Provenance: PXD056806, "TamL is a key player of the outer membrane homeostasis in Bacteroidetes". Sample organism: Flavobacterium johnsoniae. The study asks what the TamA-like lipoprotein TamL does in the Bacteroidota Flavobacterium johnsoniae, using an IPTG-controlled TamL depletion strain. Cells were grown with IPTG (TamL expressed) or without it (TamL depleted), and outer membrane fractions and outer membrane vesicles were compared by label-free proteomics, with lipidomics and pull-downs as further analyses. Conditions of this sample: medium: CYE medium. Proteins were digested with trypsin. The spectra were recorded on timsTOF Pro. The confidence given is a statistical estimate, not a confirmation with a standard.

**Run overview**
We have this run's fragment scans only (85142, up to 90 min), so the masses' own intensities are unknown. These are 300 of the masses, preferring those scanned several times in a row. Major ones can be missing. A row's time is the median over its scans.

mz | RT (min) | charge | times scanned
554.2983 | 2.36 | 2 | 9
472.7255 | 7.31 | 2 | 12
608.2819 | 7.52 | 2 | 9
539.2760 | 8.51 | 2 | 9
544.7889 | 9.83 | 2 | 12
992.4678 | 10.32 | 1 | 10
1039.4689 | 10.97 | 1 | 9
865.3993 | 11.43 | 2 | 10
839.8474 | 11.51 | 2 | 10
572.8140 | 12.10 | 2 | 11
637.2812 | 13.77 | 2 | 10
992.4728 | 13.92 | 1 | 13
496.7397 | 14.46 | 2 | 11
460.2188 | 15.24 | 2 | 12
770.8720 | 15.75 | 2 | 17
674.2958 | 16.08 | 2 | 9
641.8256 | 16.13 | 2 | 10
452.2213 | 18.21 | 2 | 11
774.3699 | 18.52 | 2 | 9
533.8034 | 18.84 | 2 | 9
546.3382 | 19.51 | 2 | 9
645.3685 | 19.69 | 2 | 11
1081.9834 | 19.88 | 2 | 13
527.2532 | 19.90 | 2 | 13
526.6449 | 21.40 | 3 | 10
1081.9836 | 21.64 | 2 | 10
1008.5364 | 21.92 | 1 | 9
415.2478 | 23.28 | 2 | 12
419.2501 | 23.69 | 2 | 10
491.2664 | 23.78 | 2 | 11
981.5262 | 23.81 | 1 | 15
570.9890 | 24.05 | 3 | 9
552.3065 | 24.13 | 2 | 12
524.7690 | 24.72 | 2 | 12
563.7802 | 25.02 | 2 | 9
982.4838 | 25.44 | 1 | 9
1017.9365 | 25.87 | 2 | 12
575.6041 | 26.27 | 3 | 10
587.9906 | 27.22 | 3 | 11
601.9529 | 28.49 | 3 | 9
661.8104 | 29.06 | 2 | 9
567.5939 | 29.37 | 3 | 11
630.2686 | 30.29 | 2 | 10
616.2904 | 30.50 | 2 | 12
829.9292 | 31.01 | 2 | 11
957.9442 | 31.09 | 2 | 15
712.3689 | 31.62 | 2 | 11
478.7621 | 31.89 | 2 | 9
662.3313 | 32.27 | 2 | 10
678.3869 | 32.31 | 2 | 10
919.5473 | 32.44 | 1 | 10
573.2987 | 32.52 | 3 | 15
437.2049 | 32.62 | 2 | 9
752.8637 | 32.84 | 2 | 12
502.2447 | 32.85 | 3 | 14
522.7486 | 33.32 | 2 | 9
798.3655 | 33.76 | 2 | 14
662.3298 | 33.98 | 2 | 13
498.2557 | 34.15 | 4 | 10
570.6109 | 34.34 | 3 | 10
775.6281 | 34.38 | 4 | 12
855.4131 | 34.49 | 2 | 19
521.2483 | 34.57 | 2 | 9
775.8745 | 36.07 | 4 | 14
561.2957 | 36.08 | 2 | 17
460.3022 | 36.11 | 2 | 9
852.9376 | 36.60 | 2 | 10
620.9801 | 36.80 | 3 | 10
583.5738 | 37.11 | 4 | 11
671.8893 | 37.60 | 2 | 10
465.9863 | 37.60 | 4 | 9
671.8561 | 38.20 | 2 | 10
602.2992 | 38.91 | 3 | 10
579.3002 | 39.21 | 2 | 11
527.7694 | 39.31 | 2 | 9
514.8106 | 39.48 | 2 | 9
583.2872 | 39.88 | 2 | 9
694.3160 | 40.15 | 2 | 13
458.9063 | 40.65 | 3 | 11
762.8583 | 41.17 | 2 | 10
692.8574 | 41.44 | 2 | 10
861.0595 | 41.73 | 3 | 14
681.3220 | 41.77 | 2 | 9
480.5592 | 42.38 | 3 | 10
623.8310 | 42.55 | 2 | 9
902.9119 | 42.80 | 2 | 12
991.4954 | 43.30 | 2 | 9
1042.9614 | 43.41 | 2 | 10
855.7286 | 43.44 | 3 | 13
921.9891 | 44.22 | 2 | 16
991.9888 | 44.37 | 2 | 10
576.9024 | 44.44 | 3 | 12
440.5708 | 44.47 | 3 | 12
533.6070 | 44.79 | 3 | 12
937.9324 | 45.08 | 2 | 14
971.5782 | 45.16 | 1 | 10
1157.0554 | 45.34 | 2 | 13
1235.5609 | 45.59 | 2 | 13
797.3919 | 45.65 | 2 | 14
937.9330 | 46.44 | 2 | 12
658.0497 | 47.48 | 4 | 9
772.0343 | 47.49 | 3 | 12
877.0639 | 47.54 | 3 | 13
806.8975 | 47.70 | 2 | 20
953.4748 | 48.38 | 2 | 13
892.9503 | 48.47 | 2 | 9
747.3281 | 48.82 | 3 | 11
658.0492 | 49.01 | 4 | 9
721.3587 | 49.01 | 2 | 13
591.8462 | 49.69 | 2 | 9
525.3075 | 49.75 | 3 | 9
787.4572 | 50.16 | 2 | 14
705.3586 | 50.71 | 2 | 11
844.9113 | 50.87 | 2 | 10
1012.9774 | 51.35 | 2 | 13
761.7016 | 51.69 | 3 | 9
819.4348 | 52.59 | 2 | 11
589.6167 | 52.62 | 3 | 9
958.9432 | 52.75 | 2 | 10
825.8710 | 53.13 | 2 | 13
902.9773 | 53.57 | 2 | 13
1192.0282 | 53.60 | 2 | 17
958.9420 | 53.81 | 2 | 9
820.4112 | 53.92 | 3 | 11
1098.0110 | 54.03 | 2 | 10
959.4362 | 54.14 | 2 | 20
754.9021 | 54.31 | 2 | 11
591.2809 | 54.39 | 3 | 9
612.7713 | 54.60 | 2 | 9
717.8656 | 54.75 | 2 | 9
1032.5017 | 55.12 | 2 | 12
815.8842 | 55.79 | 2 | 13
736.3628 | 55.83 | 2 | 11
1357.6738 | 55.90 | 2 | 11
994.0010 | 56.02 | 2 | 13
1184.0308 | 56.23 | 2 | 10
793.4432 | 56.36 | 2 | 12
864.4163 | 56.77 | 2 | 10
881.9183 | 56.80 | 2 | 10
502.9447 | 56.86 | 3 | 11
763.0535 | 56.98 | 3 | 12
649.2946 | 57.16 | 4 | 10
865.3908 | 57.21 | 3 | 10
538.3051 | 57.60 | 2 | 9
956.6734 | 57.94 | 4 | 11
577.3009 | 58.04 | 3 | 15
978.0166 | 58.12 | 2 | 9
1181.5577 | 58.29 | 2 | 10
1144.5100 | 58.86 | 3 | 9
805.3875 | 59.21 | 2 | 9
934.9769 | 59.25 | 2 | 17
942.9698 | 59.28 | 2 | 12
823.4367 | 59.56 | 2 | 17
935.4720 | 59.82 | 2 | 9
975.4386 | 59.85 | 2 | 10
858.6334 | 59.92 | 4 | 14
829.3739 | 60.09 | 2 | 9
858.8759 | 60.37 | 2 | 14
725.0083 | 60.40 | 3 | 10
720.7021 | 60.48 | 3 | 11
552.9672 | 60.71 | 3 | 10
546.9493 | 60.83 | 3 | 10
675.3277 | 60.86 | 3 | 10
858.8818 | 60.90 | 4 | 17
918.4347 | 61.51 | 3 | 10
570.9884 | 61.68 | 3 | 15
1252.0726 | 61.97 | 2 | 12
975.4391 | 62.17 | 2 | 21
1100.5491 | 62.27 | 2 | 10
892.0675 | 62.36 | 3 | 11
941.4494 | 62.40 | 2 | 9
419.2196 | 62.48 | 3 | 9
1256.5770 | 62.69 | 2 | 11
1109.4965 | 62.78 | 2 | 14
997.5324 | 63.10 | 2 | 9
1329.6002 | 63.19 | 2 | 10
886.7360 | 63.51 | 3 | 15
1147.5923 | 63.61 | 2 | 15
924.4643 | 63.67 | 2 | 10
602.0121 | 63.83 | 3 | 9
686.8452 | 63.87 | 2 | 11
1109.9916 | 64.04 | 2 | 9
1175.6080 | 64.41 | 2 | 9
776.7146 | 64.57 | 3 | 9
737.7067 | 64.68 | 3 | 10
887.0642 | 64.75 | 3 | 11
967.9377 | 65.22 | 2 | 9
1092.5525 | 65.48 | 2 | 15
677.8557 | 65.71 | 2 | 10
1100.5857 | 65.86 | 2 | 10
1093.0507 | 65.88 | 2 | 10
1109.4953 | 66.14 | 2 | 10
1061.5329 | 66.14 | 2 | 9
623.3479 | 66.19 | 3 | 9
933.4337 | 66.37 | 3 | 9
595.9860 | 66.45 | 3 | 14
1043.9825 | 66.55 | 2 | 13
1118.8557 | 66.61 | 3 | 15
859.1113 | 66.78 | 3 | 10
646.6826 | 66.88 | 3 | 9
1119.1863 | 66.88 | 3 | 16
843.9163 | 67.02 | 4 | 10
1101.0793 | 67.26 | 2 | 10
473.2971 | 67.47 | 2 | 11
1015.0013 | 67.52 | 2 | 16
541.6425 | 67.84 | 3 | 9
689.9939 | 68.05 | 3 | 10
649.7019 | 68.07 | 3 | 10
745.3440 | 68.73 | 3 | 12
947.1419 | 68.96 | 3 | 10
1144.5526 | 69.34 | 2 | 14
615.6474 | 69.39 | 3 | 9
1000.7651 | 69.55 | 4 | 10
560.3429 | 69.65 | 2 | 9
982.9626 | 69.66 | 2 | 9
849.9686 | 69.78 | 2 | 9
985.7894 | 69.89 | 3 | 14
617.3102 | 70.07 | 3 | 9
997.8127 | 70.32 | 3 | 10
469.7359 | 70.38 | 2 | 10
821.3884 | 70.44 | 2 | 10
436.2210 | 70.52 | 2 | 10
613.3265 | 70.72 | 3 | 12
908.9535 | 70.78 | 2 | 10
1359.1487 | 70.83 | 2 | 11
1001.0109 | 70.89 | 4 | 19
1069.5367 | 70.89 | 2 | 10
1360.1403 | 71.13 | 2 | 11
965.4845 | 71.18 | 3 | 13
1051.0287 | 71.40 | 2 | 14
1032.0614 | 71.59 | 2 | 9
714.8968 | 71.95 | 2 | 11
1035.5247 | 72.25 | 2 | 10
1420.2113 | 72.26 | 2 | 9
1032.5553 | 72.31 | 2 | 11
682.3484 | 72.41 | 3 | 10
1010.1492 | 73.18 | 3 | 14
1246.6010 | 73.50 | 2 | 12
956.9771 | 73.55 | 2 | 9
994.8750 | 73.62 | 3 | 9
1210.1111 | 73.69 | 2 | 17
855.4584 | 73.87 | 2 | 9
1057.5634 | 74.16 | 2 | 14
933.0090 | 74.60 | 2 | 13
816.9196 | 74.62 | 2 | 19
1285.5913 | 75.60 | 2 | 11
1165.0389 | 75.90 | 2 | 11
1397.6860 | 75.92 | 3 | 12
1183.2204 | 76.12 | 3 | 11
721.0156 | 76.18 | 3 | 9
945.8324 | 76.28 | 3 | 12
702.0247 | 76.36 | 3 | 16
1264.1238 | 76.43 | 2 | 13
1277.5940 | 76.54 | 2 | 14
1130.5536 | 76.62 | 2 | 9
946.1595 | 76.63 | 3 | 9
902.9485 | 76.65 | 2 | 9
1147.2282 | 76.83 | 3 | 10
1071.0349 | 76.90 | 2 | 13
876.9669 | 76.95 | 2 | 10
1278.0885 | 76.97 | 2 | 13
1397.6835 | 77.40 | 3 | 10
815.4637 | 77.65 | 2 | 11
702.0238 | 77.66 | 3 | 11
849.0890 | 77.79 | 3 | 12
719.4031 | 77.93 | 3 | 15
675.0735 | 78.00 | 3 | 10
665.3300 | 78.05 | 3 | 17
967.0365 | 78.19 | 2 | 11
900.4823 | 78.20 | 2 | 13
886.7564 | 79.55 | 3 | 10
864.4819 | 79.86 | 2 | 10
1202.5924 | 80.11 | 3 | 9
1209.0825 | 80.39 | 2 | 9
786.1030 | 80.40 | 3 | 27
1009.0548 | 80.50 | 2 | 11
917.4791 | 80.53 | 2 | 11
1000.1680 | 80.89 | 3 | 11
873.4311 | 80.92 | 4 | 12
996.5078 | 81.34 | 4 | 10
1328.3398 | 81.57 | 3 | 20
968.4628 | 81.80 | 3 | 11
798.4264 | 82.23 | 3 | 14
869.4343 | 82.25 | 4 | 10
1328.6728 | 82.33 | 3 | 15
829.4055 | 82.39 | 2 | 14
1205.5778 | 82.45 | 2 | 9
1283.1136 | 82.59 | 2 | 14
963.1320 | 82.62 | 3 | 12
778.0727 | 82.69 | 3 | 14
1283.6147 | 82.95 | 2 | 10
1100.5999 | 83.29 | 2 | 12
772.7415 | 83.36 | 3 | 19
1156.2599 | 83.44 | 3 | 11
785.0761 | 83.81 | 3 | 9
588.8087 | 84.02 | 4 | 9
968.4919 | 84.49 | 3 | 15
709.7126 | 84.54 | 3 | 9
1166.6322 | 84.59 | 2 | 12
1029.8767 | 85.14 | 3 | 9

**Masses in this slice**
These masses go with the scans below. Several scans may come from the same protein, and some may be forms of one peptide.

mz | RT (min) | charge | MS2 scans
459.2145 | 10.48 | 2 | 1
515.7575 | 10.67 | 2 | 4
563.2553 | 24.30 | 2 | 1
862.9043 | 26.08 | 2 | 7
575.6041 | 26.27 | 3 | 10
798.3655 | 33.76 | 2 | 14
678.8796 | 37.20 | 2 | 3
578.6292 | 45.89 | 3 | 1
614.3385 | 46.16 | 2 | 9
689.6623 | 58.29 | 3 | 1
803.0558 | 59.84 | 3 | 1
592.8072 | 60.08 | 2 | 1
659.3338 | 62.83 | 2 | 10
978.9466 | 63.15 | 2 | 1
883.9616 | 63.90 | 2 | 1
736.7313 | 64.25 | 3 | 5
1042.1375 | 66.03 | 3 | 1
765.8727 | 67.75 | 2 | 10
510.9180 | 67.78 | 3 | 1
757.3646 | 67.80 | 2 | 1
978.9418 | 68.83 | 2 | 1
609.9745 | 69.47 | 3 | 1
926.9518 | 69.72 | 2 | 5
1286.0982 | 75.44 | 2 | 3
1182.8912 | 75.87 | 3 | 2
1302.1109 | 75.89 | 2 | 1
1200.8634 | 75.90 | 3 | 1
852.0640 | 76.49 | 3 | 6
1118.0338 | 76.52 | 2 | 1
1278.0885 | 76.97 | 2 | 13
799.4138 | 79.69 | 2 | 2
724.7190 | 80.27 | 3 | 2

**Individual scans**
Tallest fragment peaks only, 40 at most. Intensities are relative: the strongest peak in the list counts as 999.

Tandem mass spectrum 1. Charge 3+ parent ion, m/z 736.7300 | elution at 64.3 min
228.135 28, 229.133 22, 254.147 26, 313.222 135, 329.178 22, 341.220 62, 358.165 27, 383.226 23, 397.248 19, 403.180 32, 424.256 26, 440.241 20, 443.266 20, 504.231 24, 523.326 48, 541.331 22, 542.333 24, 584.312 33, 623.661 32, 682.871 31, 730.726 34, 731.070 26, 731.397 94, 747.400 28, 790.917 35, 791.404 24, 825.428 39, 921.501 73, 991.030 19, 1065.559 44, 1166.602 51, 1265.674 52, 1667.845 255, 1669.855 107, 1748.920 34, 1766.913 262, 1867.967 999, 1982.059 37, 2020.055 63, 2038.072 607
Suggested sequence: GLGITVSSEVVTGSPDKSTFVK 99%
Protein: SusC-like TonB-dependent receptor (Fjoh_0403, A5FMY7)
Peak labels: 921.50: y8; 1065.56: y10; 1166.60: y11; 1265.67: y12; 682.87: y13++; 747.40: y14++; 790.92: y15++; 1667.85: y16; 1766.91: y17; 1867.97: y18; 991.03: y19++; 2038.07: y20; 228.14: b3; 341.22: b4; 541.33: b6; 825.43: y16-H2O++; 1748.92: y17-H2O; 2020.06: y20-H2O; 424.26: b5-H2O; 523.33: b6-H2O; 313.22: a4; 730.73: p-H2O+++; 403.18: VSSE internal

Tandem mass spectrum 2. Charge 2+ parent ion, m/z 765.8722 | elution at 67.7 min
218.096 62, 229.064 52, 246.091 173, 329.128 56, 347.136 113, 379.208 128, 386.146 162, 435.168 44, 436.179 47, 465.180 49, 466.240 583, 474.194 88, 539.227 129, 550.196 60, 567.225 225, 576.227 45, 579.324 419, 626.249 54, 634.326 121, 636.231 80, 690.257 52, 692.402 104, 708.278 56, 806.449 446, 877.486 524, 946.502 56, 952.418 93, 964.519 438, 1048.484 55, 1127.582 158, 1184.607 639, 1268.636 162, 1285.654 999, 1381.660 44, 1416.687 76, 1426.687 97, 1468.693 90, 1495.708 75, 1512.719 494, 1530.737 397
Suggested sequence: NMTGYSANLISGFR 99%
Protein: SusC-like TonB-dependent receptor (Fjoh_0403, A5FMY7)
Peak labels: 379.21: y3; 466.24: y4; 579.32: y5; 692.40: y6; 806.45: y7; 877.49: y8; 964.52: y9; 1127.58: y10; 1184.61: y11; 1285.65: y12; 1416.69: y13; 246.09: b2; 347.14: b3; 567.23: b5; 952.42: b9; 946.50: y9-H2O; 1268.64: y12-NH3; 634.33: y12-H2O++; 229.06: b2-NH3; 329.13: b3-H2O; 386.15: b4-H2O; 550.20: b5-NH3; 1048.48: b10-NH3; 218.10: a2; 539.23: a5; 1530.74: p; 436.18: YSAN internal

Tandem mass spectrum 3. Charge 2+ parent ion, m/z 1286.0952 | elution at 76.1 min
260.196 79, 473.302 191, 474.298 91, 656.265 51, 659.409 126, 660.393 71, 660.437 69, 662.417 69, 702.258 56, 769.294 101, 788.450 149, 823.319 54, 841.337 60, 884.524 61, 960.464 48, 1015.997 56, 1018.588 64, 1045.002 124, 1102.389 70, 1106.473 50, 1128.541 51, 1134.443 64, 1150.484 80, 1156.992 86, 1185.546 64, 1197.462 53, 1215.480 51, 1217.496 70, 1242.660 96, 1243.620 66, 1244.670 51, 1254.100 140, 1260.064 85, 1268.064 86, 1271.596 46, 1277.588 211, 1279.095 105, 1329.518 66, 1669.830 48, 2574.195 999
Suggested sequence: GFDYGNN[Deamidated]AM[Oxidation]DINPEDIESVNVLK 55%; or GFDYGN[Deamidated]NAM[Oxidation]DINPEDIESVNVLK 30%
Positional isomers that this scan does not fully resolve.
Protein: SusC-like TonB-dependent receptor (Fjoh_0403, A5FMY7)
Peak labels, assuming the first: 260.20: y2; 473.30: y4; 659.41: y6; 788.45: y7; 1242.66: y11; 1045.00: y19++; 769.29: b7; 1102.39: b10; 1215.48: b11; 1329.52: b12; 884.52: y8-NH3; 1197.46: b11-H2O; 1277.59: p-NH3++

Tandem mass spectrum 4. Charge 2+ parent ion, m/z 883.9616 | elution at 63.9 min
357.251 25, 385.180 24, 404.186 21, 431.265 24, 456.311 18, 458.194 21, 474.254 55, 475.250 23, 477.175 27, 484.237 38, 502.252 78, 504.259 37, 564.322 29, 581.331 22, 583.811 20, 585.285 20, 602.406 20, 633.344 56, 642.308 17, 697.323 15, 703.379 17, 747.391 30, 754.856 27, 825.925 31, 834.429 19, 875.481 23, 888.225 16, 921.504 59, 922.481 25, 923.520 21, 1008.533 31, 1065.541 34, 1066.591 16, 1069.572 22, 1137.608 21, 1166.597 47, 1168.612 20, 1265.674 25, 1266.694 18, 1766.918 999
Against scan 1, this peptide measures about 441.26 Da lighter. The peaks in common include that scan's y8, y10, y11, y12 and y14++.
Suggested sequence: VSSEVVTGSPDKSTFVK 99%
Protein: SusC-like TonB-dependent receptor (Fjoh_0403, A5FMY7)
Peak labels: 581.33: y5; 921.50: y8; 1008.53: y9; 1065.54: y10; 1166.60: y11; 583.81: y11++; 1265.67: y12; 633.34: y12++; 747.39: y14++; 834.43: y16++; 502.25: b5; 825.93: y16-NH3++; 484.24: b5-H2O; 585.29: b12-NH3++; 474.25: a5; 1766.92: p

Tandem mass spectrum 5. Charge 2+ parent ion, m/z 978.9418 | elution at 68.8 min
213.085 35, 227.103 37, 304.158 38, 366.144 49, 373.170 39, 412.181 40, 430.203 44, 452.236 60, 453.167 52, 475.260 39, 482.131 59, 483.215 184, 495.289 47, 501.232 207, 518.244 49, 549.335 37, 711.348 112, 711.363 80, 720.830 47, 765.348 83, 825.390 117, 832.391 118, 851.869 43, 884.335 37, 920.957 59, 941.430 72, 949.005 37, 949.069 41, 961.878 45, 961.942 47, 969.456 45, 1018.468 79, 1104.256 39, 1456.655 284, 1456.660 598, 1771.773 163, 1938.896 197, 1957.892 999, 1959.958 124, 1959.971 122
Suggested sequence: SVAN[Deamidated]GAPAYWNNPYFER 80%
Protein: SusC-like TonB-dependent receptor (Fjoh_0403, A5FMY7), if the peptide is right
Peak labels: 304.16: y2; 711.35: y5; 825.39: y6; 1456.66: y11; 373.17: b4; 501.23: b6; 832.39: b9; 1018.47: b10; 412.18: b5-H2O; 483.22: b6-H2O; 518.24: PAYW internal

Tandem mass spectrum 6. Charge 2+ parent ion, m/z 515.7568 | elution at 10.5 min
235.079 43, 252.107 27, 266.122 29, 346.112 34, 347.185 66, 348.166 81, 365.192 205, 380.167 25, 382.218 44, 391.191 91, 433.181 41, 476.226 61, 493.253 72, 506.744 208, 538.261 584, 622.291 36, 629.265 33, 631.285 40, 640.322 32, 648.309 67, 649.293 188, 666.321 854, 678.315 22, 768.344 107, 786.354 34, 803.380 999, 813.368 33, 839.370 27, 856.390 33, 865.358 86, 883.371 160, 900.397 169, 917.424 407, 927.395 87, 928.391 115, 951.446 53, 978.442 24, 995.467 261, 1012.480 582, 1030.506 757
Suggested sequence: LNHQFTDR 99%
Protein: SusC-like TonB-dependent receptor (Fjoh_0403, A5FMY7)
Peak labels: 391.19: y3; 538.26: y4; 666.32: y5; 803.38: y6; 917.42: y7; 365.19: b3; 493.25: b4; 640.32: b5; 856.39: b7; 648.31: y5-H2O; 649.29: y5-NH3; 786.35: y6-NH3; 900.40: y7-NH3; 347.19: b3-H2O; 348.17: b3-NH3; 476.23: b4-NH3; 839.37: b7-NH3; 1030.51: p; 252.11: NH internal; 266.12: HQ internal; 380.17: NHQ internal

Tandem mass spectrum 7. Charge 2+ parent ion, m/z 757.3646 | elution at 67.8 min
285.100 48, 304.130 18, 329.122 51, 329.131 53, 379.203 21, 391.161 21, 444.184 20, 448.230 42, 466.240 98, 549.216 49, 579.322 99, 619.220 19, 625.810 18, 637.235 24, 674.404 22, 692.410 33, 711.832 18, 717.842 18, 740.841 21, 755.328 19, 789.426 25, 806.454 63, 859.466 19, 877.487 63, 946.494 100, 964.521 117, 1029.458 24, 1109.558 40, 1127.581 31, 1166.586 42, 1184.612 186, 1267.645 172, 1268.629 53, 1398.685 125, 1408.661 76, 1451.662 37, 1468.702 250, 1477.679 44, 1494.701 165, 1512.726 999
Relative to scan 2, the neutral mass is about 17.02 Da lighter. Shared peaks include that scan's y4, y5, y6, y7, y8, y9, y10 and y11.
Suggested sequence: N[Ammonia-loss]MTGYSANLISGFR 70%
Protein: SusC-like TonB-dependent receptor (Fjoh_0403, A5FMY7), if the peptide is right
Peak labels: 379.20: y3; 466.24: y4; 579.32: y5; 692.41: y6; 806.45: y7; 877.49: y8; 964.52: y9; 1127.58: y10; 1184.61: y11; 637.24: b6; 448.23: y4-H2O; 674.40: y6-H2O; 789.43: y7-NH3; 859.47: y8-H2O; 946.49: y9-H2O; 1109.56: y10-H2O; 1166.59: y11-H2O; 1267.65: y12-H2O; 1268.63: y12-NH3; 1398.69: y13-H2O; 619.22: b6-H2O

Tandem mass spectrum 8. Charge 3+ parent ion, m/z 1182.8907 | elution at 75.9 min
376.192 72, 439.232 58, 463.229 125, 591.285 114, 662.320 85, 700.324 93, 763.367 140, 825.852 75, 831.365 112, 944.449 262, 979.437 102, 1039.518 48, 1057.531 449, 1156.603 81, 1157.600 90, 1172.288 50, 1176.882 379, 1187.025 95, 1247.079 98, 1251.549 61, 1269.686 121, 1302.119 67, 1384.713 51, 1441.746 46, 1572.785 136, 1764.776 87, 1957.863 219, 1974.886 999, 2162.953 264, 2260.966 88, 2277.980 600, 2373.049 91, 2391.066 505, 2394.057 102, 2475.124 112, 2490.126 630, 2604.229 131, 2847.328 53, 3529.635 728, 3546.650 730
Suggested sequence: AIGQSNEMLIVIDGMPINNGNNTNDGTTAQSSGGR 99%
Protein: SusC-like TonB-dependent receptor (Fjoh_0403, A5FMY7)
Peak labels: 376.19: y4; 463.23: y5; 591.29: y6; 662.32: y7; 763.37: y8; 1251.55: y13; 825.85: y17++; 1764.78: y18; 1974.89: y20; 2162.95: y22; 2277.98: y23; 2391.07: y24; 2490.13: y25; 1302.12: y26++; 2847.33: y28; 700.32: b7; 831.37: b8; 944.45: b9; 1057.53: b10; 1156.60: b11; 1269.69: b12; 1384.71: b13; 1441.75: b14; 1572.79: b15; 1957.86: y20-NH3; 979.44: y20-NH3++; 2260.97: y23-NH3; 2373.05: y24-H2O; 1187.03: y24-H2O++; 439.23: b5-H2O; 1039.52: b10-H2O; 1176.88: p-H2O+++; 3546.65: p; 1157.60: b11 isotope

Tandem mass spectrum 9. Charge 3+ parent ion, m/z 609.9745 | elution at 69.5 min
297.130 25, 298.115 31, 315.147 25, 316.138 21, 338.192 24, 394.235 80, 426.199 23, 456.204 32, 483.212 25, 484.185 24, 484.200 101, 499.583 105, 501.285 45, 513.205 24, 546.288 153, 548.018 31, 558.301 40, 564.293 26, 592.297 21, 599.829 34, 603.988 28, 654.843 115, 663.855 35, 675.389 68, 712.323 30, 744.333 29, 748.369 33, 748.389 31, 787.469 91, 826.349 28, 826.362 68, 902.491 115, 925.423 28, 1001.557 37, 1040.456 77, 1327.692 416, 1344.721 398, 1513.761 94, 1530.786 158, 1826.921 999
Suggested sequence: [Gln->pyro-Glu]-QWWQTNVDIKELER 99%
Protein: SusC-like TonB-dependent receptor (Fjoh_0403, A5FMY7)
Peak labels: 546.29: y4; 787.47: y6; 394.24: y6++; 902.49: y7; 1001.56: y8; 501.29: y8++; 558.30: y9++; 1344.72: y11; 1530.79: y12; 298.12: b2; 484.20: b3; 599.83: y10-H2O++; 1327.69: y11-NH3; 663.86: y11-H2O++; 1513.76: y12-NH3; 456.20: a3

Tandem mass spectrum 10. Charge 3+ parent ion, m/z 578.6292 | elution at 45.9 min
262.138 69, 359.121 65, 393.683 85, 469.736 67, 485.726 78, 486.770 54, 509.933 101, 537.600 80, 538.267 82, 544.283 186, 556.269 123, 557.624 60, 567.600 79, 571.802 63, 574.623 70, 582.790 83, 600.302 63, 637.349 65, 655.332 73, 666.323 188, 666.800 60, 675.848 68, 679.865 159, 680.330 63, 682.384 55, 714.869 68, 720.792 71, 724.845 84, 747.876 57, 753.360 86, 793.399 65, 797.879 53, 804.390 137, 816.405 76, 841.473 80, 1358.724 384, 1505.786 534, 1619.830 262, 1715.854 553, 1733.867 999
Suggested sequence: NNFSLKLNHQFTDR 90%
Protein: SusC-like TonB-dependent receptor (Fjoh_0403, A5FMY7)
Peak labels: 538.27: y4; 666.32: y5; 1358.72: y11; 679.87: y11++; 1505.79: y12; 1619.83: y13; 393.68: y6-NH3++; 1733.87: p

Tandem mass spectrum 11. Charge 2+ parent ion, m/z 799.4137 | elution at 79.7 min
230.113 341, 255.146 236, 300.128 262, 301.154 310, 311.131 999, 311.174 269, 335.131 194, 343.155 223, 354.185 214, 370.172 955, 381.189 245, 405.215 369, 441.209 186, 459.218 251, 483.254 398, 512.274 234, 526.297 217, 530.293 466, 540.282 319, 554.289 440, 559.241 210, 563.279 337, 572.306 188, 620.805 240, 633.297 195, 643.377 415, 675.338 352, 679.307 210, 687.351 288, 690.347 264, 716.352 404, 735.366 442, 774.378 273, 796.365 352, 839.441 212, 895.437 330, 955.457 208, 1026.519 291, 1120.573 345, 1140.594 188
Suggested sequence: GATASALYGYLAGNGVL 90%
Protein: SusC-like TonB-dependent receptor (Fjoh_0403, A5FMY7)
Peak labels: 530.29: y6; 643.38: y7; 1026.52: y10; 230.11: b3; 301.15: b4; 459.22: b6; 572.31: b7; 735.37: b8; 955.46: b10; 370.17: b5-H2O; 441.21: b6-H2O; 554.29: b7-H2O; 774.38: b9-H2O; 300.13: AGNG internal; 405.22: ALYG internal

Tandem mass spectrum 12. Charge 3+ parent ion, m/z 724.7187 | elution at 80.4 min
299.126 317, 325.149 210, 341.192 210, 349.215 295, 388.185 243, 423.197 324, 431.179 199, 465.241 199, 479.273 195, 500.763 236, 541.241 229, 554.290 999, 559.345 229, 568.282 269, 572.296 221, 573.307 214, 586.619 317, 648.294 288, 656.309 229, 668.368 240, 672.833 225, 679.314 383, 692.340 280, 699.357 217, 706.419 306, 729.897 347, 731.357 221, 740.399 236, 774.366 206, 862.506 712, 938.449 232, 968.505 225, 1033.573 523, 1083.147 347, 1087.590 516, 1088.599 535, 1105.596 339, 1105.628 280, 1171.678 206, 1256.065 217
Suggested sequence: GATASALYGYLAGNGVLMITTK 60%
Protein: SusC-like TonB-dependent receptor (Fjoh_0403, A5FMY7), if the peptide is right
Peak labels: 706.42: y6; 862.51: y8; 1033.57: y10; 388.19: b5; 572.30: b7; 1087.59: y11-NH3; 554.29: b7-H2O; 1088.60: y11-NH3 isotope

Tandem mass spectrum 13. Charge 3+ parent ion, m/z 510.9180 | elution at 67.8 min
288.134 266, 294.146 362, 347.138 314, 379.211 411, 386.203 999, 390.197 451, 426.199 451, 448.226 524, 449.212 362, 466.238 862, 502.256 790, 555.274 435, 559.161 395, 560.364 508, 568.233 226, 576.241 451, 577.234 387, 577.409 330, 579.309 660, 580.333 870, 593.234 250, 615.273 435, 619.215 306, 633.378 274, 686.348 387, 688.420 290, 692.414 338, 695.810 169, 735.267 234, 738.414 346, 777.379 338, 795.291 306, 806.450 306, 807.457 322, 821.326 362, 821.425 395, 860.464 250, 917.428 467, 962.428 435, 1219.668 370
The same neutral mass as scan 2, at another charge and at about the same time. Shared peaks include scan 2's b3, y3, y4, y6 and y7.
Suggested sequence: NMTGYSANLISGFR 90%
Protein: SusC-like TonB-dependent receptor (Fjoh_0403, A5FMY7)
Peak labels: 379.21: y3; 466.24: y4; 692.41: y6; 806.45: y7; 347.14: b3; 448.23: y4-H2O; 449.21: y4-NH3; 860.46: y8-NH3; 821.33: b8-H2O; 386.20: SANL internal

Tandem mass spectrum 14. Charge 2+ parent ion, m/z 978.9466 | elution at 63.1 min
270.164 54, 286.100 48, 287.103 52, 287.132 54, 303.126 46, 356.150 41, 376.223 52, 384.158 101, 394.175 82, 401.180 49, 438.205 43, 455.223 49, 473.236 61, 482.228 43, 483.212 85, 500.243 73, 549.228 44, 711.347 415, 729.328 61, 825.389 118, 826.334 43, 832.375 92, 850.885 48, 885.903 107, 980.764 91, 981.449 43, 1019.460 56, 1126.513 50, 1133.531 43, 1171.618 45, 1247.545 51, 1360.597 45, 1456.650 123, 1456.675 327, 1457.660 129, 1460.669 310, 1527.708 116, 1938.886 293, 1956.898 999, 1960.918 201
Suggested sequence: SVANGAPAYWN[Deamidated]NPYFER 80%; or SVANGAPAYWNN[Deamidated]PYFER 5%
Positional isomers that this scan does not fully resolve.
Protein: SusC-like TonB-dependent receptor (Fjoh_0403, A5FMY7)
Peak labels, assuming the first: 711.35: y5; 825.39: y6; 1126.51: y8; 1360.60: y10; 1457.66: y11; 729.33: y11++; 885.90: y15++; 500.24: b6; 287.13: y2-NH3; 482.23: b6-H2O; 483.21: b6-NH3; 1956.90: p

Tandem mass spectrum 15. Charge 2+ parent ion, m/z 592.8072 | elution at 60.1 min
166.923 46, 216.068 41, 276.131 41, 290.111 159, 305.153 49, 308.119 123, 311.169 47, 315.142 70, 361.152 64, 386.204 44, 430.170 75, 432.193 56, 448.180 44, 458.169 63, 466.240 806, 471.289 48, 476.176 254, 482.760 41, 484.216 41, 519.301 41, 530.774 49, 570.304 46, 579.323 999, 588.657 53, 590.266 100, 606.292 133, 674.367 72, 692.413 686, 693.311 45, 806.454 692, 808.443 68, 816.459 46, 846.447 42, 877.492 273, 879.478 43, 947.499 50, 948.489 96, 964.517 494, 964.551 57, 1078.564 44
Relative to scan 2, the neutral mass is about 346.13 Da lighter. The peaks in common include scan 2's y4, y5, y6, y7, y8 and y9. Moved by the same mass: that scan's b9 to 606.29 (b6 here).
Suggested sequence: GYSANLISGFR 99%
Protein: SusC-like TonB-dependent receptor (Fjoh_0403, A5FMY7)
Peak labels: 466.24: y4; 579.32: y5; 692.41: y6; 806.45: y7; 877.49: y8; 964.52: y9; 482.76: y9++; 308.12: b3; 606.29: b6; 947.50: y9-NH3; 290.11: b3-H2O; 361.15: b4-H2O; 476.18: b5-NH3; 386.20: SANL internal

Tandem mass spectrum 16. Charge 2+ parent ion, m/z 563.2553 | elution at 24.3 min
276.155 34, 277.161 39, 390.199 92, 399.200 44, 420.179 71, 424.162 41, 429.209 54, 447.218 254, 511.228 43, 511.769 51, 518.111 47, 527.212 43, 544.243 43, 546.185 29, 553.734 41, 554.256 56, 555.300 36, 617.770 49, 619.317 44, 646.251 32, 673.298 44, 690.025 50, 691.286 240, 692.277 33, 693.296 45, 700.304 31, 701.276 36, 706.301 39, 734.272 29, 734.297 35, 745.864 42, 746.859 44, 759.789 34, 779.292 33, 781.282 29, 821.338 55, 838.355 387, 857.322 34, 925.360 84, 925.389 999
Suggested sequence: SISFEDGNEK 99%
Protein: SusC-like TonB-dependent receptor (Fjoh_0403, A5FMY7)
Peak labels: 276.16: y2; 390.20: y3; 447.22: y4; 691.29: y6; 838.36: y7; 925.39: y8; 429.21: y4-H2O; 511.23: y9-NH3++; 554.26: p-H2O++

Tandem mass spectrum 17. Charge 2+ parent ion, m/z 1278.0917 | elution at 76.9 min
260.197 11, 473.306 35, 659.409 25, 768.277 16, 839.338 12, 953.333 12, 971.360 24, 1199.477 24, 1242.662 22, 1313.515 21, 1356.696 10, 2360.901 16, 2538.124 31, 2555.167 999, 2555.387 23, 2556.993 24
Suggested sequence: GFDYGNN[Deamidated]AMDINPEDIESVNVLK 35%; or GFDYGN[Deamidated]NAMDINPEDIESVNVLK 35%
Positional isomers that this scan does not fully resolve.
Protein: SusC-like TonB-dependent receptor (Fjoh_0403, A5FMY7), if the peptide is right
Peak labels, assuming the first: 260.20: y2; 473.31: y4; 659.41: y6; 1242.66: y11; 1356.70: y12; 971.36: b9; 1199.48: b11; 1313.52: b12; 2555.17: p

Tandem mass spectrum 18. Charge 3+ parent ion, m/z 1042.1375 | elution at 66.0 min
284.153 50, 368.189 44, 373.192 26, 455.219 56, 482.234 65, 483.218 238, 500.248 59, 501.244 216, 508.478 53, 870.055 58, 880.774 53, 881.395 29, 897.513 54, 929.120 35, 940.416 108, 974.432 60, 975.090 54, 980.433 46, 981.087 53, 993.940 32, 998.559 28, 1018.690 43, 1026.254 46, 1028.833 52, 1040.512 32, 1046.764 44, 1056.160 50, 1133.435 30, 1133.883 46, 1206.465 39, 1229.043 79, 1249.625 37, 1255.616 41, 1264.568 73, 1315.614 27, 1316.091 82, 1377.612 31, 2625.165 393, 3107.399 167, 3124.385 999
Suggested sequence: SVANGAPAYWNNPYFERYQNYQNDSR 60%
Protein: SusC-like TonB-dependent receptor (Fjoh_0403, A5FMY7), if the peptide is right
Peak labels: 940.42: y14++; 1229.04: y18++; 1264.57: y19++; 2625.17: y20; 500.25: b6; 482.23: b6-H2O; 483.22: b6-NH3

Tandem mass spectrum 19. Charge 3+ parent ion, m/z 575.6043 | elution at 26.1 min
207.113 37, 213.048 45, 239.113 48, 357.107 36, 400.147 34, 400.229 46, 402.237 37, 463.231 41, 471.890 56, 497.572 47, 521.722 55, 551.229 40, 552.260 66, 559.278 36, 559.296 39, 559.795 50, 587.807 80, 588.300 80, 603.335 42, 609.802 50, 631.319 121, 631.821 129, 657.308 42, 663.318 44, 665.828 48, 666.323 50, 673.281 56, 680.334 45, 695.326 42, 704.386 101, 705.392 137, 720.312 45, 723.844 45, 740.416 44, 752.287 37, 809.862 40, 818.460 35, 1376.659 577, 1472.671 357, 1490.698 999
Suggested sequence: none found

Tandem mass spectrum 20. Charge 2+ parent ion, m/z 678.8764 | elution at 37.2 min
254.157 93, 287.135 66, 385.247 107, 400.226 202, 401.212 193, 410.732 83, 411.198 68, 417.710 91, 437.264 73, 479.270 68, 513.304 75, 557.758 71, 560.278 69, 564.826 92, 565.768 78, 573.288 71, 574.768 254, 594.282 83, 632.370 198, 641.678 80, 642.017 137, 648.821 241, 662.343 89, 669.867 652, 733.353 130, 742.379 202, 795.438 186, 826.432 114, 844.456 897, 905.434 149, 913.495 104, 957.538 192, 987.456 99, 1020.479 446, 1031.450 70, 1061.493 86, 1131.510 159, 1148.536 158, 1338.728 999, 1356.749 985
Suggested sequence: QTGILPN[Deamidated]SELRK 60%
Protein: SusC-like TonB-dependent receptor (Fjoh_0403, A5FMY7), if the peptide is right
Peak labels: 632.37: y5; 844.46: y7; 957.54: y8; 479.27: y8++; 287.14: b3; 400.23: b4; 513.30: b5; 826.43: y7-H2O; 669.87: p-H2O++; 1356.75: p; 385.25: TGIL internal

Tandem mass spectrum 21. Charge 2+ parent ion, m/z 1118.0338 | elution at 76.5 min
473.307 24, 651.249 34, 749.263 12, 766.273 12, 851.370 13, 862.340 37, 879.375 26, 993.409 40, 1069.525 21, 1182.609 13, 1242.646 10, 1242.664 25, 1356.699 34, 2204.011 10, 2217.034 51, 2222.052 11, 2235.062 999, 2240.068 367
Suggested sequence: YGNNAMDINPEDIESVNVLK 90%
Protein: SusC-like TonB-dependent receptor (Fjoh_0403, A5FMY7)
Peak labels: 473.31: y4; 1242.66: y11; 1356.70: y12; 651.25: b6; 766.27: b7; 879.38: b8; 993.41: b9; 749.26: b7-NH3; 862.34: b8-NH3; 851.37: a8; 2235.06: p

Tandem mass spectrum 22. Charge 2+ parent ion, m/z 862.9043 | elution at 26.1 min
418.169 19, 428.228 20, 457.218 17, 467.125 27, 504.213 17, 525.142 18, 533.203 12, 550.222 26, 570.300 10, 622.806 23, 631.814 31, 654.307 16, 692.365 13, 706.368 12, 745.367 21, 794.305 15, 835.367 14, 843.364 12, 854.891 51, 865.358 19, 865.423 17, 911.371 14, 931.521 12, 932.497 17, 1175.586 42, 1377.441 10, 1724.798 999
Suggested sequence: AYNNSGGENITWN[Deamidated]RK 30%; or AYNNSGGEN[Deamidated]ITWNRK 20%
Positional isomers that this scan does not fully resolve.
Protein: SusC-like TonB-dependent receptor (Fjoh_0403, A5FMY7), if the peptide is right
Peak labels, assuming the first: 932.50: y7; 1175.59: y10; 631.81: y11++; 550.22: b5; 622.81: y11-H2O++; 533.20: b5-NH3; 1724.80: p

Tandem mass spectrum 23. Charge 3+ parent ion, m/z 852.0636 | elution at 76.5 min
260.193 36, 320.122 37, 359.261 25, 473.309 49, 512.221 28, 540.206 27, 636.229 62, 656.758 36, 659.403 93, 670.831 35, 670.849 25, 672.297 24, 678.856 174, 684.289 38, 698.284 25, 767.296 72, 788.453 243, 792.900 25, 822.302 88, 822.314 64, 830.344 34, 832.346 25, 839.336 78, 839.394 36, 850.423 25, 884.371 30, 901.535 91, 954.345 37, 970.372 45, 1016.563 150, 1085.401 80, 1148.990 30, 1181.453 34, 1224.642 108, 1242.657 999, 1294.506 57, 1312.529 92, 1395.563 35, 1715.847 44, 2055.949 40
Compared with scan 21, the neutral mass is about 319.12 Da heavier. The peaks in common include scan 21's y4 and y11. Moved by the same mass: that scan's b6 to 970.37 (b9 here), b7 to 1085.40 (b10 here), b9 to 1312.53 (b12 here).
Suggested sequence: GFDYGNNAMDINPEDIESVNVLK 99%
Protein: SusC-like TonB-dependent receptor (Fjoh_0403, A5FMY7)
Peak labels: 260.19: y2; 359.26: y3; 473.31: y4; 659.40: y6; 788.45: y7; 901.54: y8; 1016.56: y9; 1242.66: y11; 678.86: y12++; 792.90: y14++; 1715.85: y15; 320.12: b3; 540.21: b5; 839.34: b8; 970.37: b9; 1085.40: b10; 1312.53: b12; 1224.64: y11-H2O; 822.30: b8-NH3; 1181.45: b11-NH3; 1294.51: b12-H2O

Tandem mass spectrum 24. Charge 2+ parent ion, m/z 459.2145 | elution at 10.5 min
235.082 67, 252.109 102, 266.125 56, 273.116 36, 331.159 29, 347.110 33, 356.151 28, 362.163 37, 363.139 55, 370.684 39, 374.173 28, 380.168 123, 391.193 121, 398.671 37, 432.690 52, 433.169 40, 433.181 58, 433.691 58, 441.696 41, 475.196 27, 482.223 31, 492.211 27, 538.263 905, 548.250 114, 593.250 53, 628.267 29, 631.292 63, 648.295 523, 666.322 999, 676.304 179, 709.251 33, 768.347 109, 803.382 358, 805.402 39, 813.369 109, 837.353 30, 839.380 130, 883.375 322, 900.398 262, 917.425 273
Against scan 6, this peptide measures about 113.08 Da lighter. Recurring here: scan 6's y3, y4, y5 and y6. Shifted by that mass: that scan's b3 to 252.11 (b2 here), b4 to 380.17 (b3 here).
Suggested sequence: NHQFTDR 95%
Protein: SusC-like TonB-dependent receptor (Fjoh_0403, A5FMY7)
Peak labels: 391.19: y3; 538.26: y4; 666.32: y5; 803.38: y6; 252.11: b2; 380.17: b3; 235.08: b2-NH3; 363.14: b3-NH3; 917.43: p; 266.13: HQ internal; 492.21: QFTD internal

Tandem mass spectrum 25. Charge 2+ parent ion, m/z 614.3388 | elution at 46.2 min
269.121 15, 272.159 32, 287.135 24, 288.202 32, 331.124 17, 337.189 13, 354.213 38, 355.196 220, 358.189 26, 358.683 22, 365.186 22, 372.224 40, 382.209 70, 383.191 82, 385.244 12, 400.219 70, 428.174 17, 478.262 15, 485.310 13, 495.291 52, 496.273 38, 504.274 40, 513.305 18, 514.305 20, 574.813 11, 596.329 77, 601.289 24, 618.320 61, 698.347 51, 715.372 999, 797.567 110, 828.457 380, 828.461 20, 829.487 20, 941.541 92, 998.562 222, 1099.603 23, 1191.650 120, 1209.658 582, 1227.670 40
Suggested sequence: QTGILPNSELR 99%
Protein: SusC-like TonB-dependent receptor (Fjoh_0403, A5FMY7)
Peak labels: 288.20: y2; 504.27: y4; 618.32: y5; 715.37: y6; 358.19: y6++; 828.46: y7; 941.54: y8; 998.56: y9; 1099.60: y10; 287.14: b3; 400.22: b4; 513.31: b5; 601.29: y5-NH3; 698.35: y6-NH3; 269.12: b3-H2O; 382.21: b4-H2O; 383.19: b4-NH3; 495.29: b5-H2O; 496.27: b5-NH3; 372.22: a4; 485.31: a5; 1227.67: p; 272.16: TGI internal; 331.12: NSE internal; 385.24: TGIL internal; 428.17: PNSE internal

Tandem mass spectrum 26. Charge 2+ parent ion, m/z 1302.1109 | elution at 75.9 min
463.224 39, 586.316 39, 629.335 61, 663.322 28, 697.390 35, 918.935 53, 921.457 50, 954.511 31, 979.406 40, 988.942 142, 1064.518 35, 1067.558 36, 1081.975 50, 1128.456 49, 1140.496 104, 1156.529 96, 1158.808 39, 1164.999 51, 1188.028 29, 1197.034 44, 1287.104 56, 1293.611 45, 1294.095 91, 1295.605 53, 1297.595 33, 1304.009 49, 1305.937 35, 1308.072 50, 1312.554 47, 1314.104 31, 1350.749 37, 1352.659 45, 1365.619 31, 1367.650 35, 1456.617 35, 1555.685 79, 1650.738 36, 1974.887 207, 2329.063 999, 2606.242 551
Against scan 8, this peptide measures about 943.44 Da lighter. Recurring here: that scan's y5 and y20. Moved by the same mass: that scan's b15 to 629.34 (b6 here).
Suggested sequence: IVIDGMPINNGNNTNDGTTAQSSGGR 90%
Protein: SusC-like TonB-dependent receptor (Fjoh_0403, A5FMY7)
Peak labels: 463.22: y5; 921.46: y10; 1365.62: y14; 1650.74: y17; 1974.89: y20; 1081.98: y22++; 629.34: b6; 1067.56: b10; 1352.66: b13; 1293.61: p-NH3++

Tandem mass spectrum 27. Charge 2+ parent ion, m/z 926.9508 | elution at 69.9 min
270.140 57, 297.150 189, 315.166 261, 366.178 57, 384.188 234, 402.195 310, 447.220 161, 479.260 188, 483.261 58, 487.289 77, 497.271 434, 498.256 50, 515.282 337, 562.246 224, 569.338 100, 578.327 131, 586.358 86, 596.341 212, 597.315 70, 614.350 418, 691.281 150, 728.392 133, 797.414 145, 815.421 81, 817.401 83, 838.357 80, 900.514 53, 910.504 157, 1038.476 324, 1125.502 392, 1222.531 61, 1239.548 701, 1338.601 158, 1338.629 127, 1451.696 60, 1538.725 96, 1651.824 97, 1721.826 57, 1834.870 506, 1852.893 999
Against scan 16, the neutral mass is about 727.39 Da heavier. The peaks in common include scan 16's y4, y6 and y7.
Suggested sequence: NSLSLVNSISFEDGNEK 55%; or NSLSLVNSISFEDANDK 45%
Different peptides fit this precursor.
Protein: SusC-like TonB-dependent receptor (Fjoh_0403, A5FMY7), if the peptide is right
Peak labels, assuming the first: 447.22: y4; 562.25: y5; 691.28: y6; 838.36: y7; 1038.48: y9; 1125.50: y10; 1239.55: y11; 1338.63: y12; 1451.70: y13; 1538.73: y14; 1651.82: y15; 315.17: b3; 402.20: b4; 515.28: b5; 614.35: b6; 728.39: b7; 815.42: b8; 1222.53: y11-NH3; 817.40: y15-H2O++; 1721.83: y16-NH3; 384.19: b4-H2O; 497.27: b5-H2O; 498.26: b5-NH3; 596.34: b6-H2O; 797.41: b8-H2O; 910.50: b9-H2O; 487.29: a5; 586.36: a6; 1852.89: p

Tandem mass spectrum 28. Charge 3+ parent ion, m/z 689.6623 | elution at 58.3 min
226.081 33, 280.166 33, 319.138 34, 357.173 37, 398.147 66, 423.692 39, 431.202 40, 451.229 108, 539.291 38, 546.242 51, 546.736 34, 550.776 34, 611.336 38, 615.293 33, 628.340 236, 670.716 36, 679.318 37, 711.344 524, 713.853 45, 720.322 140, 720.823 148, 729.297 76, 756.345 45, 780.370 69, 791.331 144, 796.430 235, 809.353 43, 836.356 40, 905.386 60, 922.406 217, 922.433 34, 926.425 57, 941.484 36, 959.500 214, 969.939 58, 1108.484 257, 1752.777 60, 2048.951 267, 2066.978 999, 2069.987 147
Suggested sequence: KSVANGAPAYWNN[Ammonia-loss]PYFER 65%; or KSVANGAPAYWN[Ammonia-loss]NPYFER 10%
Positional isomers that this scan does not fully resolve.
Protein: SusC-like TonB-dependent receptor (Fjoh_0403, A5FMY7), if the peptide is right
Peak labels, assuming the first: 451.23: y3; 711.34: y5; 922.41: y7; 1108.48: y8; 720.32: y11++; 1752.78: y15; 926.43: y16++; 969.94: y17++; 628.34: b7; 796.43: b9; 959.50: b10; 791.33: y6-NH3; 905.39: y7-NH3; 539.29: b6-H2O; 941.48: b10-H2O; 2066.98: p; 398.15: WNN[Ammonia-loss] internal; 729.30: PAYWNN[Ammonia-loss] internal; 720.82: y11++ isotope

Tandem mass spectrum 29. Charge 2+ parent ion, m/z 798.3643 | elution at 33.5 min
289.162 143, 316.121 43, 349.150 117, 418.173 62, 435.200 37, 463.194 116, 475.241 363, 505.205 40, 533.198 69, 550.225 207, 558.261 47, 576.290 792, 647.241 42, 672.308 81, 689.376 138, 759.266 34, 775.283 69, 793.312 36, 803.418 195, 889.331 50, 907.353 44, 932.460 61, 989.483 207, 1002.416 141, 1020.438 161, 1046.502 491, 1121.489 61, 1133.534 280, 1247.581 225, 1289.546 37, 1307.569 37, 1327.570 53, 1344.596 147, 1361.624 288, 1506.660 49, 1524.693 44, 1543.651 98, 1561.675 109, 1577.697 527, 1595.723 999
Suggested sequence: AYNNSGGENITWNR 99%
Protein: SusC-like TonB-dependent receptor (Fjoh_0403, A5FMY7)
Peak labels: 289.16: y2; 475.24: y3; 576.29: y4; 689.38: y5; 803.42: y6; 932.46: y7; 989.48: y8; 1046.50: y9; 1133.53: y10; 1247.58: y11; 1361.62: y12; 1524.69: y13; 349.15: b3; 463.19: b4; 550.23: b5; 793.31: b8; 907.35: b9; 1020.44: b10; 1121.49: b11; 1307.57: b12; 558.26: y10-H2O++; 1344.60: y12-NH3; 672.31: y12-H2O++; 1506.66: y13-H2O; 533.20: b5-NH3; 647.24: b7-NH3; 1289.55: b12-H2O; 435.20: a4; 1595.72: p

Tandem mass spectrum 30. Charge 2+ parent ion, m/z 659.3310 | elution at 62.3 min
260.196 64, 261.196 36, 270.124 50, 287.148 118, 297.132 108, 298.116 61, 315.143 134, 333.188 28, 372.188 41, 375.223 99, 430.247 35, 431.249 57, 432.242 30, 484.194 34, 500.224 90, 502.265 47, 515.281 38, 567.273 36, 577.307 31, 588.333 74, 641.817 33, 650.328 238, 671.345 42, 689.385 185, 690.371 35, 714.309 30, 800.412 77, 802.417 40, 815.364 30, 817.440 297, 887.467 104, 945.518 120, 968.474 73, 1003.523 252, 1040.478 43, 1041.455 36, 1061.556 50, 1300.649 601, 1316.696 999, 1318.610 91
Suggested sequence: QWWQTNVDIK 99%
Protein: SusC-like TonB-dependent receptor (Fjoh_0403, A5FMY7)
Peak labels: 260.20: y2; 375.22: y3; 588.33: y5; 689.39: y6; 817.44: y7; 1003.52: y8; 502.27: y8++; 315.14: b2; 800.41: y7-NH3; 297.13: b2-H2O; 298.12: b2-NH3; 484.19: b3-NH3; 1041.46: b8-NH3; 287.15: a2; 650.33: p-H2O++

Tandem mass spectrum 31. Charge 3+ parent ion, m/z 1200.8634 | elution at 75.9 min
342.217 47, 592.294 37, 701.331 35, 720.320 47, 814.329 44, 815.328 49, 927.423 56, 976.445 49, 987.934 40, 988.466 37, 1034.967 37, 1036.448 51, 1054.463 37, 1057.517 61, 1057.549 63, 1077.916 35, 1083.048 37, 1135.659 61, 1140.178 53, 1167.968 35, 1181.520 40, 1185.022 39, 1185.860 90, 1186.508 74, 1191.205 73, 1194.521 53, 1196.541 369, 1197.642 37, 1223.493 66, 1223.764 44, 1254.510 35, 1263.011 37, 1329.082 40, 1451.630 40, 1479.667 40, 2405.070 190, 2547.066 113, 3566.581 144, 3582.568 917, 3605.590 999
Suggested sequence: AIGQSNEMLIVIDGM[Oxidation]PINNGNNTNDGTTAQSSGGR with a calcium ion in place of two protons (+37.947 Da) (unlocalised) 40%
Protein: SusC-like TonB-dependent receptor (Fjoh_0403, A5FMY7), if the peptide is right
Peak labels: 1036.45: y11; 987.93: y20++; 1329.08: y26++; 1057.55: b10; 1479.67: b14; 814.33: b8-NH3; 927.42: b9-NH3; 2547.07: b24-H2O

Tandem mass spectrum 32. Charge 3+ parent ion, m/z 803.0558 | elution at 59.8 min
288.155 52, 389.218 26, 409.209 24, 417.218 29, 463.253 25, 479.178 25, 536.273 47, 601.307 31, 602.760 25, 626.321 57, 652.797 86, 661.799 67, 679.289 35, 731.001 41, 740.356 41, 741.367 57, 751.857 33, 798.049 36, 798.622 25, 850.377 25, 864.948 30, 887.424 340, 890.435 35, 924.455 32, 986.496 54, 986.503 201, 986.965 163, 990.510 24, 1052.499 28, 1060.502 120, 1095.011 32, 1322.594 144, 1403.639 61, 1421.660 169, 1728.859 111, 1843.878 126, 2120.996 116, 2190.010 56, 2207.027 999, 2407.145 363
Suggested sequence: SISFEDGNEKTNVVFNYTNTK 99%
Protein: SusC-like TonB-dependent receptor (Fjoh_0403, A5FMY7)
Peak labels: 463.25: y4; 626.32: y5; 740.36: y6; 887.42: y7; 986.50: y8; 1728.86: y15; 864.95: y15++; 1843.88: y16; 986.97: y17++; 1060.50: y18++; 2207.03: y19; 288.16: b3; 679.29: b6; 1322.59: b12; 661.80: b12++; 1421.66: b13; 2190.01: y19-NH3; 1095.01: y19-H2O++; 417.22: b4-H2O; 652.80: b12-H2O++; 1403.64: b13-H2O; 751.86: b14-H2O++; 2407.15: p; 479.18: SFED internal

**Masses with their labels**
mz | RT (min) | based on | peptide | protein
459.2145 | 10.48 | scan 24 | NHQFTDR | SusC-like TonB-dependent receptor (A5FMY7)
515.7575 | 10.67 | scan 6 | LNHQFTDR | SusC-like TonB-dependent receptor (A5FMY7)
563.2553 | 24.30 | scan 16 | SISFEDGNEK | SusC-like TonB-dependent receptor (A5FMY7)
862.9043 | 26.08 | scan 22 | AYNNSGGENITWN[Deamidated]RK (only a guess) | SusC-like TonB-dependent receptor (A5FMY7), if the peptide is right
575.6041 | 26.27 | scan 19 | unknown | -
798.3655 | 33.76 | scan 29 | AYNNSGGENITWNR | SusC-like TonB-dependent receptor (A5FMY7)
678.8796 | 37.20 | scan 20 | QTGILPN[Deamidated]SELRK (uncertain) | SusC-like TonB-dependent receptor (A5FMY7), if the peptide is right
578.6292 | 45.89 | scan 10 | NNFSLKLNHQFTDR | SusC-like TonB-dependent receptor (A5FMY7)
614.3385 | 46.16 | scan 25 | QTGILPNSELR | SusC-like TonB-dependent receptor (A5FMY7)
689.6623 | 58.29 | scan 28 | KSVANGAPAYWNN[Ammonia-loss]PYFER (uncertain) | SusC-like TonB-dependent receptor (A5FMY7), if the peptide is right
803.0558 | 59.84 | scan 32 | SISFEDGNEKTNVVFNYTNTK | SusC-like TonB-dependent receptor (A5FMY7)
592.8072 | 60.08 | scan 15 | GYSANLISGFR | SusC-like TonB-dependent receptor (A5FMY7)
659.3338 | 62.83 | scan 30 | QWWQTNVDIK | SusC-like TonB-dependent receptor (A5FMY7)
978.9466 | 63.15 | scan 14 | SVANGAPAYWN[Deamidated]NPYFER (site uncertain) | SusC-like TonB-dependent receptor (A5FMY7)
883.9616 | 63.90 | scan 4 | VSSEVVTGSPDKSTFVK | SusC-like TonB-dependent receptor (A5FMY7)
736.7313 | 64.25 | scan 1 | GLGITVSSEVVTGSPDKSTFVK | SusC-like TonB-dependent receptor (A5FMY7)
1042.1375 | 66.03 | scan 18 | SVANGAPAYWNNPYFERYQNYQNDSR (uncertain) | SusC-like TonB-dependent receptor (A5FMY7), if the peptide is right
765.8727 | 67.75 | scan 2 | NMTGYSANLISGFR | SusC-like TonB-dependent receptor (A5FMY7)
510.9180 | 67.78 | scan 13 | NMTGYSANLISGFR | SusC-like TonB-dependent receptor (A5FMY7)
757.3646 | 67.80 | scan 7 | N[Ammonia-loss]MTGYSANLISGFR (uncertain) | SusC-like TonB-dependent receptor (A5FMY7), if the peptide is right
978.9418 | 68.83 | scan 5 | SVAN[Deamidated]GAPAYWNNPYFER (uncertain) | SusC-like TonB-dependent receptor (A5FMY7), if the peptide is right
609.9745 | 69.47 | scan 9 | [Gln->pyro-Glu]-QWWQTNVDIKELER | SusC-like TonB-dependent receptor (A5FMY7)
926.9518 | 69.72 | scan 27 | NSLSLVNSISFEDGNEK (uncertain) | SusC-like TonB-dependent receptor (A5FMY7), if the peptide is right
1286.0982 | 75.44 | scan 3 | GFDYGNN[Deamidated]AM[Oxidation]DINPEDIESVNVLK (site uncertain) | SusC-like TonB-dependent receptor (A5FMY7)
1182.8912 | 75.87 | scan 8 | AIGQSNEMLIVIDGMPINNGNNTNDGTTAQSSGGR | SusC-like TonB-dependent receptor (A5FMY7)
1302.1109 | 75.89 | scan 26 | IVIDGMPINNGNNTNDGTTAQSSGGR | SusC-like TonB-dependent receptor (A5FMY7)
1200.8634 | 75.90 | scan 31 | AIGQSNEMLIVIDGM[Oxidation]PINNGNNTNDGTTAQSSGGR with a calcium ion in place of two protons (+37.947 Da) (unlocalised) (only a guess) | SusC-like TonB-dependent receptor (A5FMY7), if the peptide is right
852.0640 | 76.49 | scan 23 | GFDYGNNAMDINPEDIESVNVLK | SusC-like TonB-dependent receptor (A5FMY7)
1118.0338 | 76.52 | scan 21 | YGNNAMDINPEDIESVNVLK | SusC-like TonB-dependent receptor (A5FMY7)
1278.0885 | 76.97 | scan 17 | GFDYGNN[Deamidated]AMDINPEDIESVNVLK (only a guess) | SusC-like TonB-dependent receptor (A5FMY7), if the peptide is right
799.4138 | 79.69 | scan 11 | GATASALYGYLAGNGVL | SusC-like TonB-dependent receptor (A5FMY7)
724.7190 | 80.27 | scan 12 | GATASALYGYLAGNGVLMITTK (uncertain) | SusC-like TonB-dependent receptor (A5FMY7), if the peptide is right

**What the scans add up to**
- Scans 1, 2, 3, 4, 6, 8, 9, 10, 11, 13, 14, 15, 16, 21, 23, 24, 25, 26, 29, 30 and 32: 19 peptides of SusC-like TonB-dependent receptor (Fjoh_0403, A5FMY7). These scans cover residues 172-246, 258-279, 366-397, 399-412, 430-471 and 473-489 of its 1083 residues. Scans 5, 7, 12, 17, 18, 20, 22, 27, 28 and 31 may belong here too.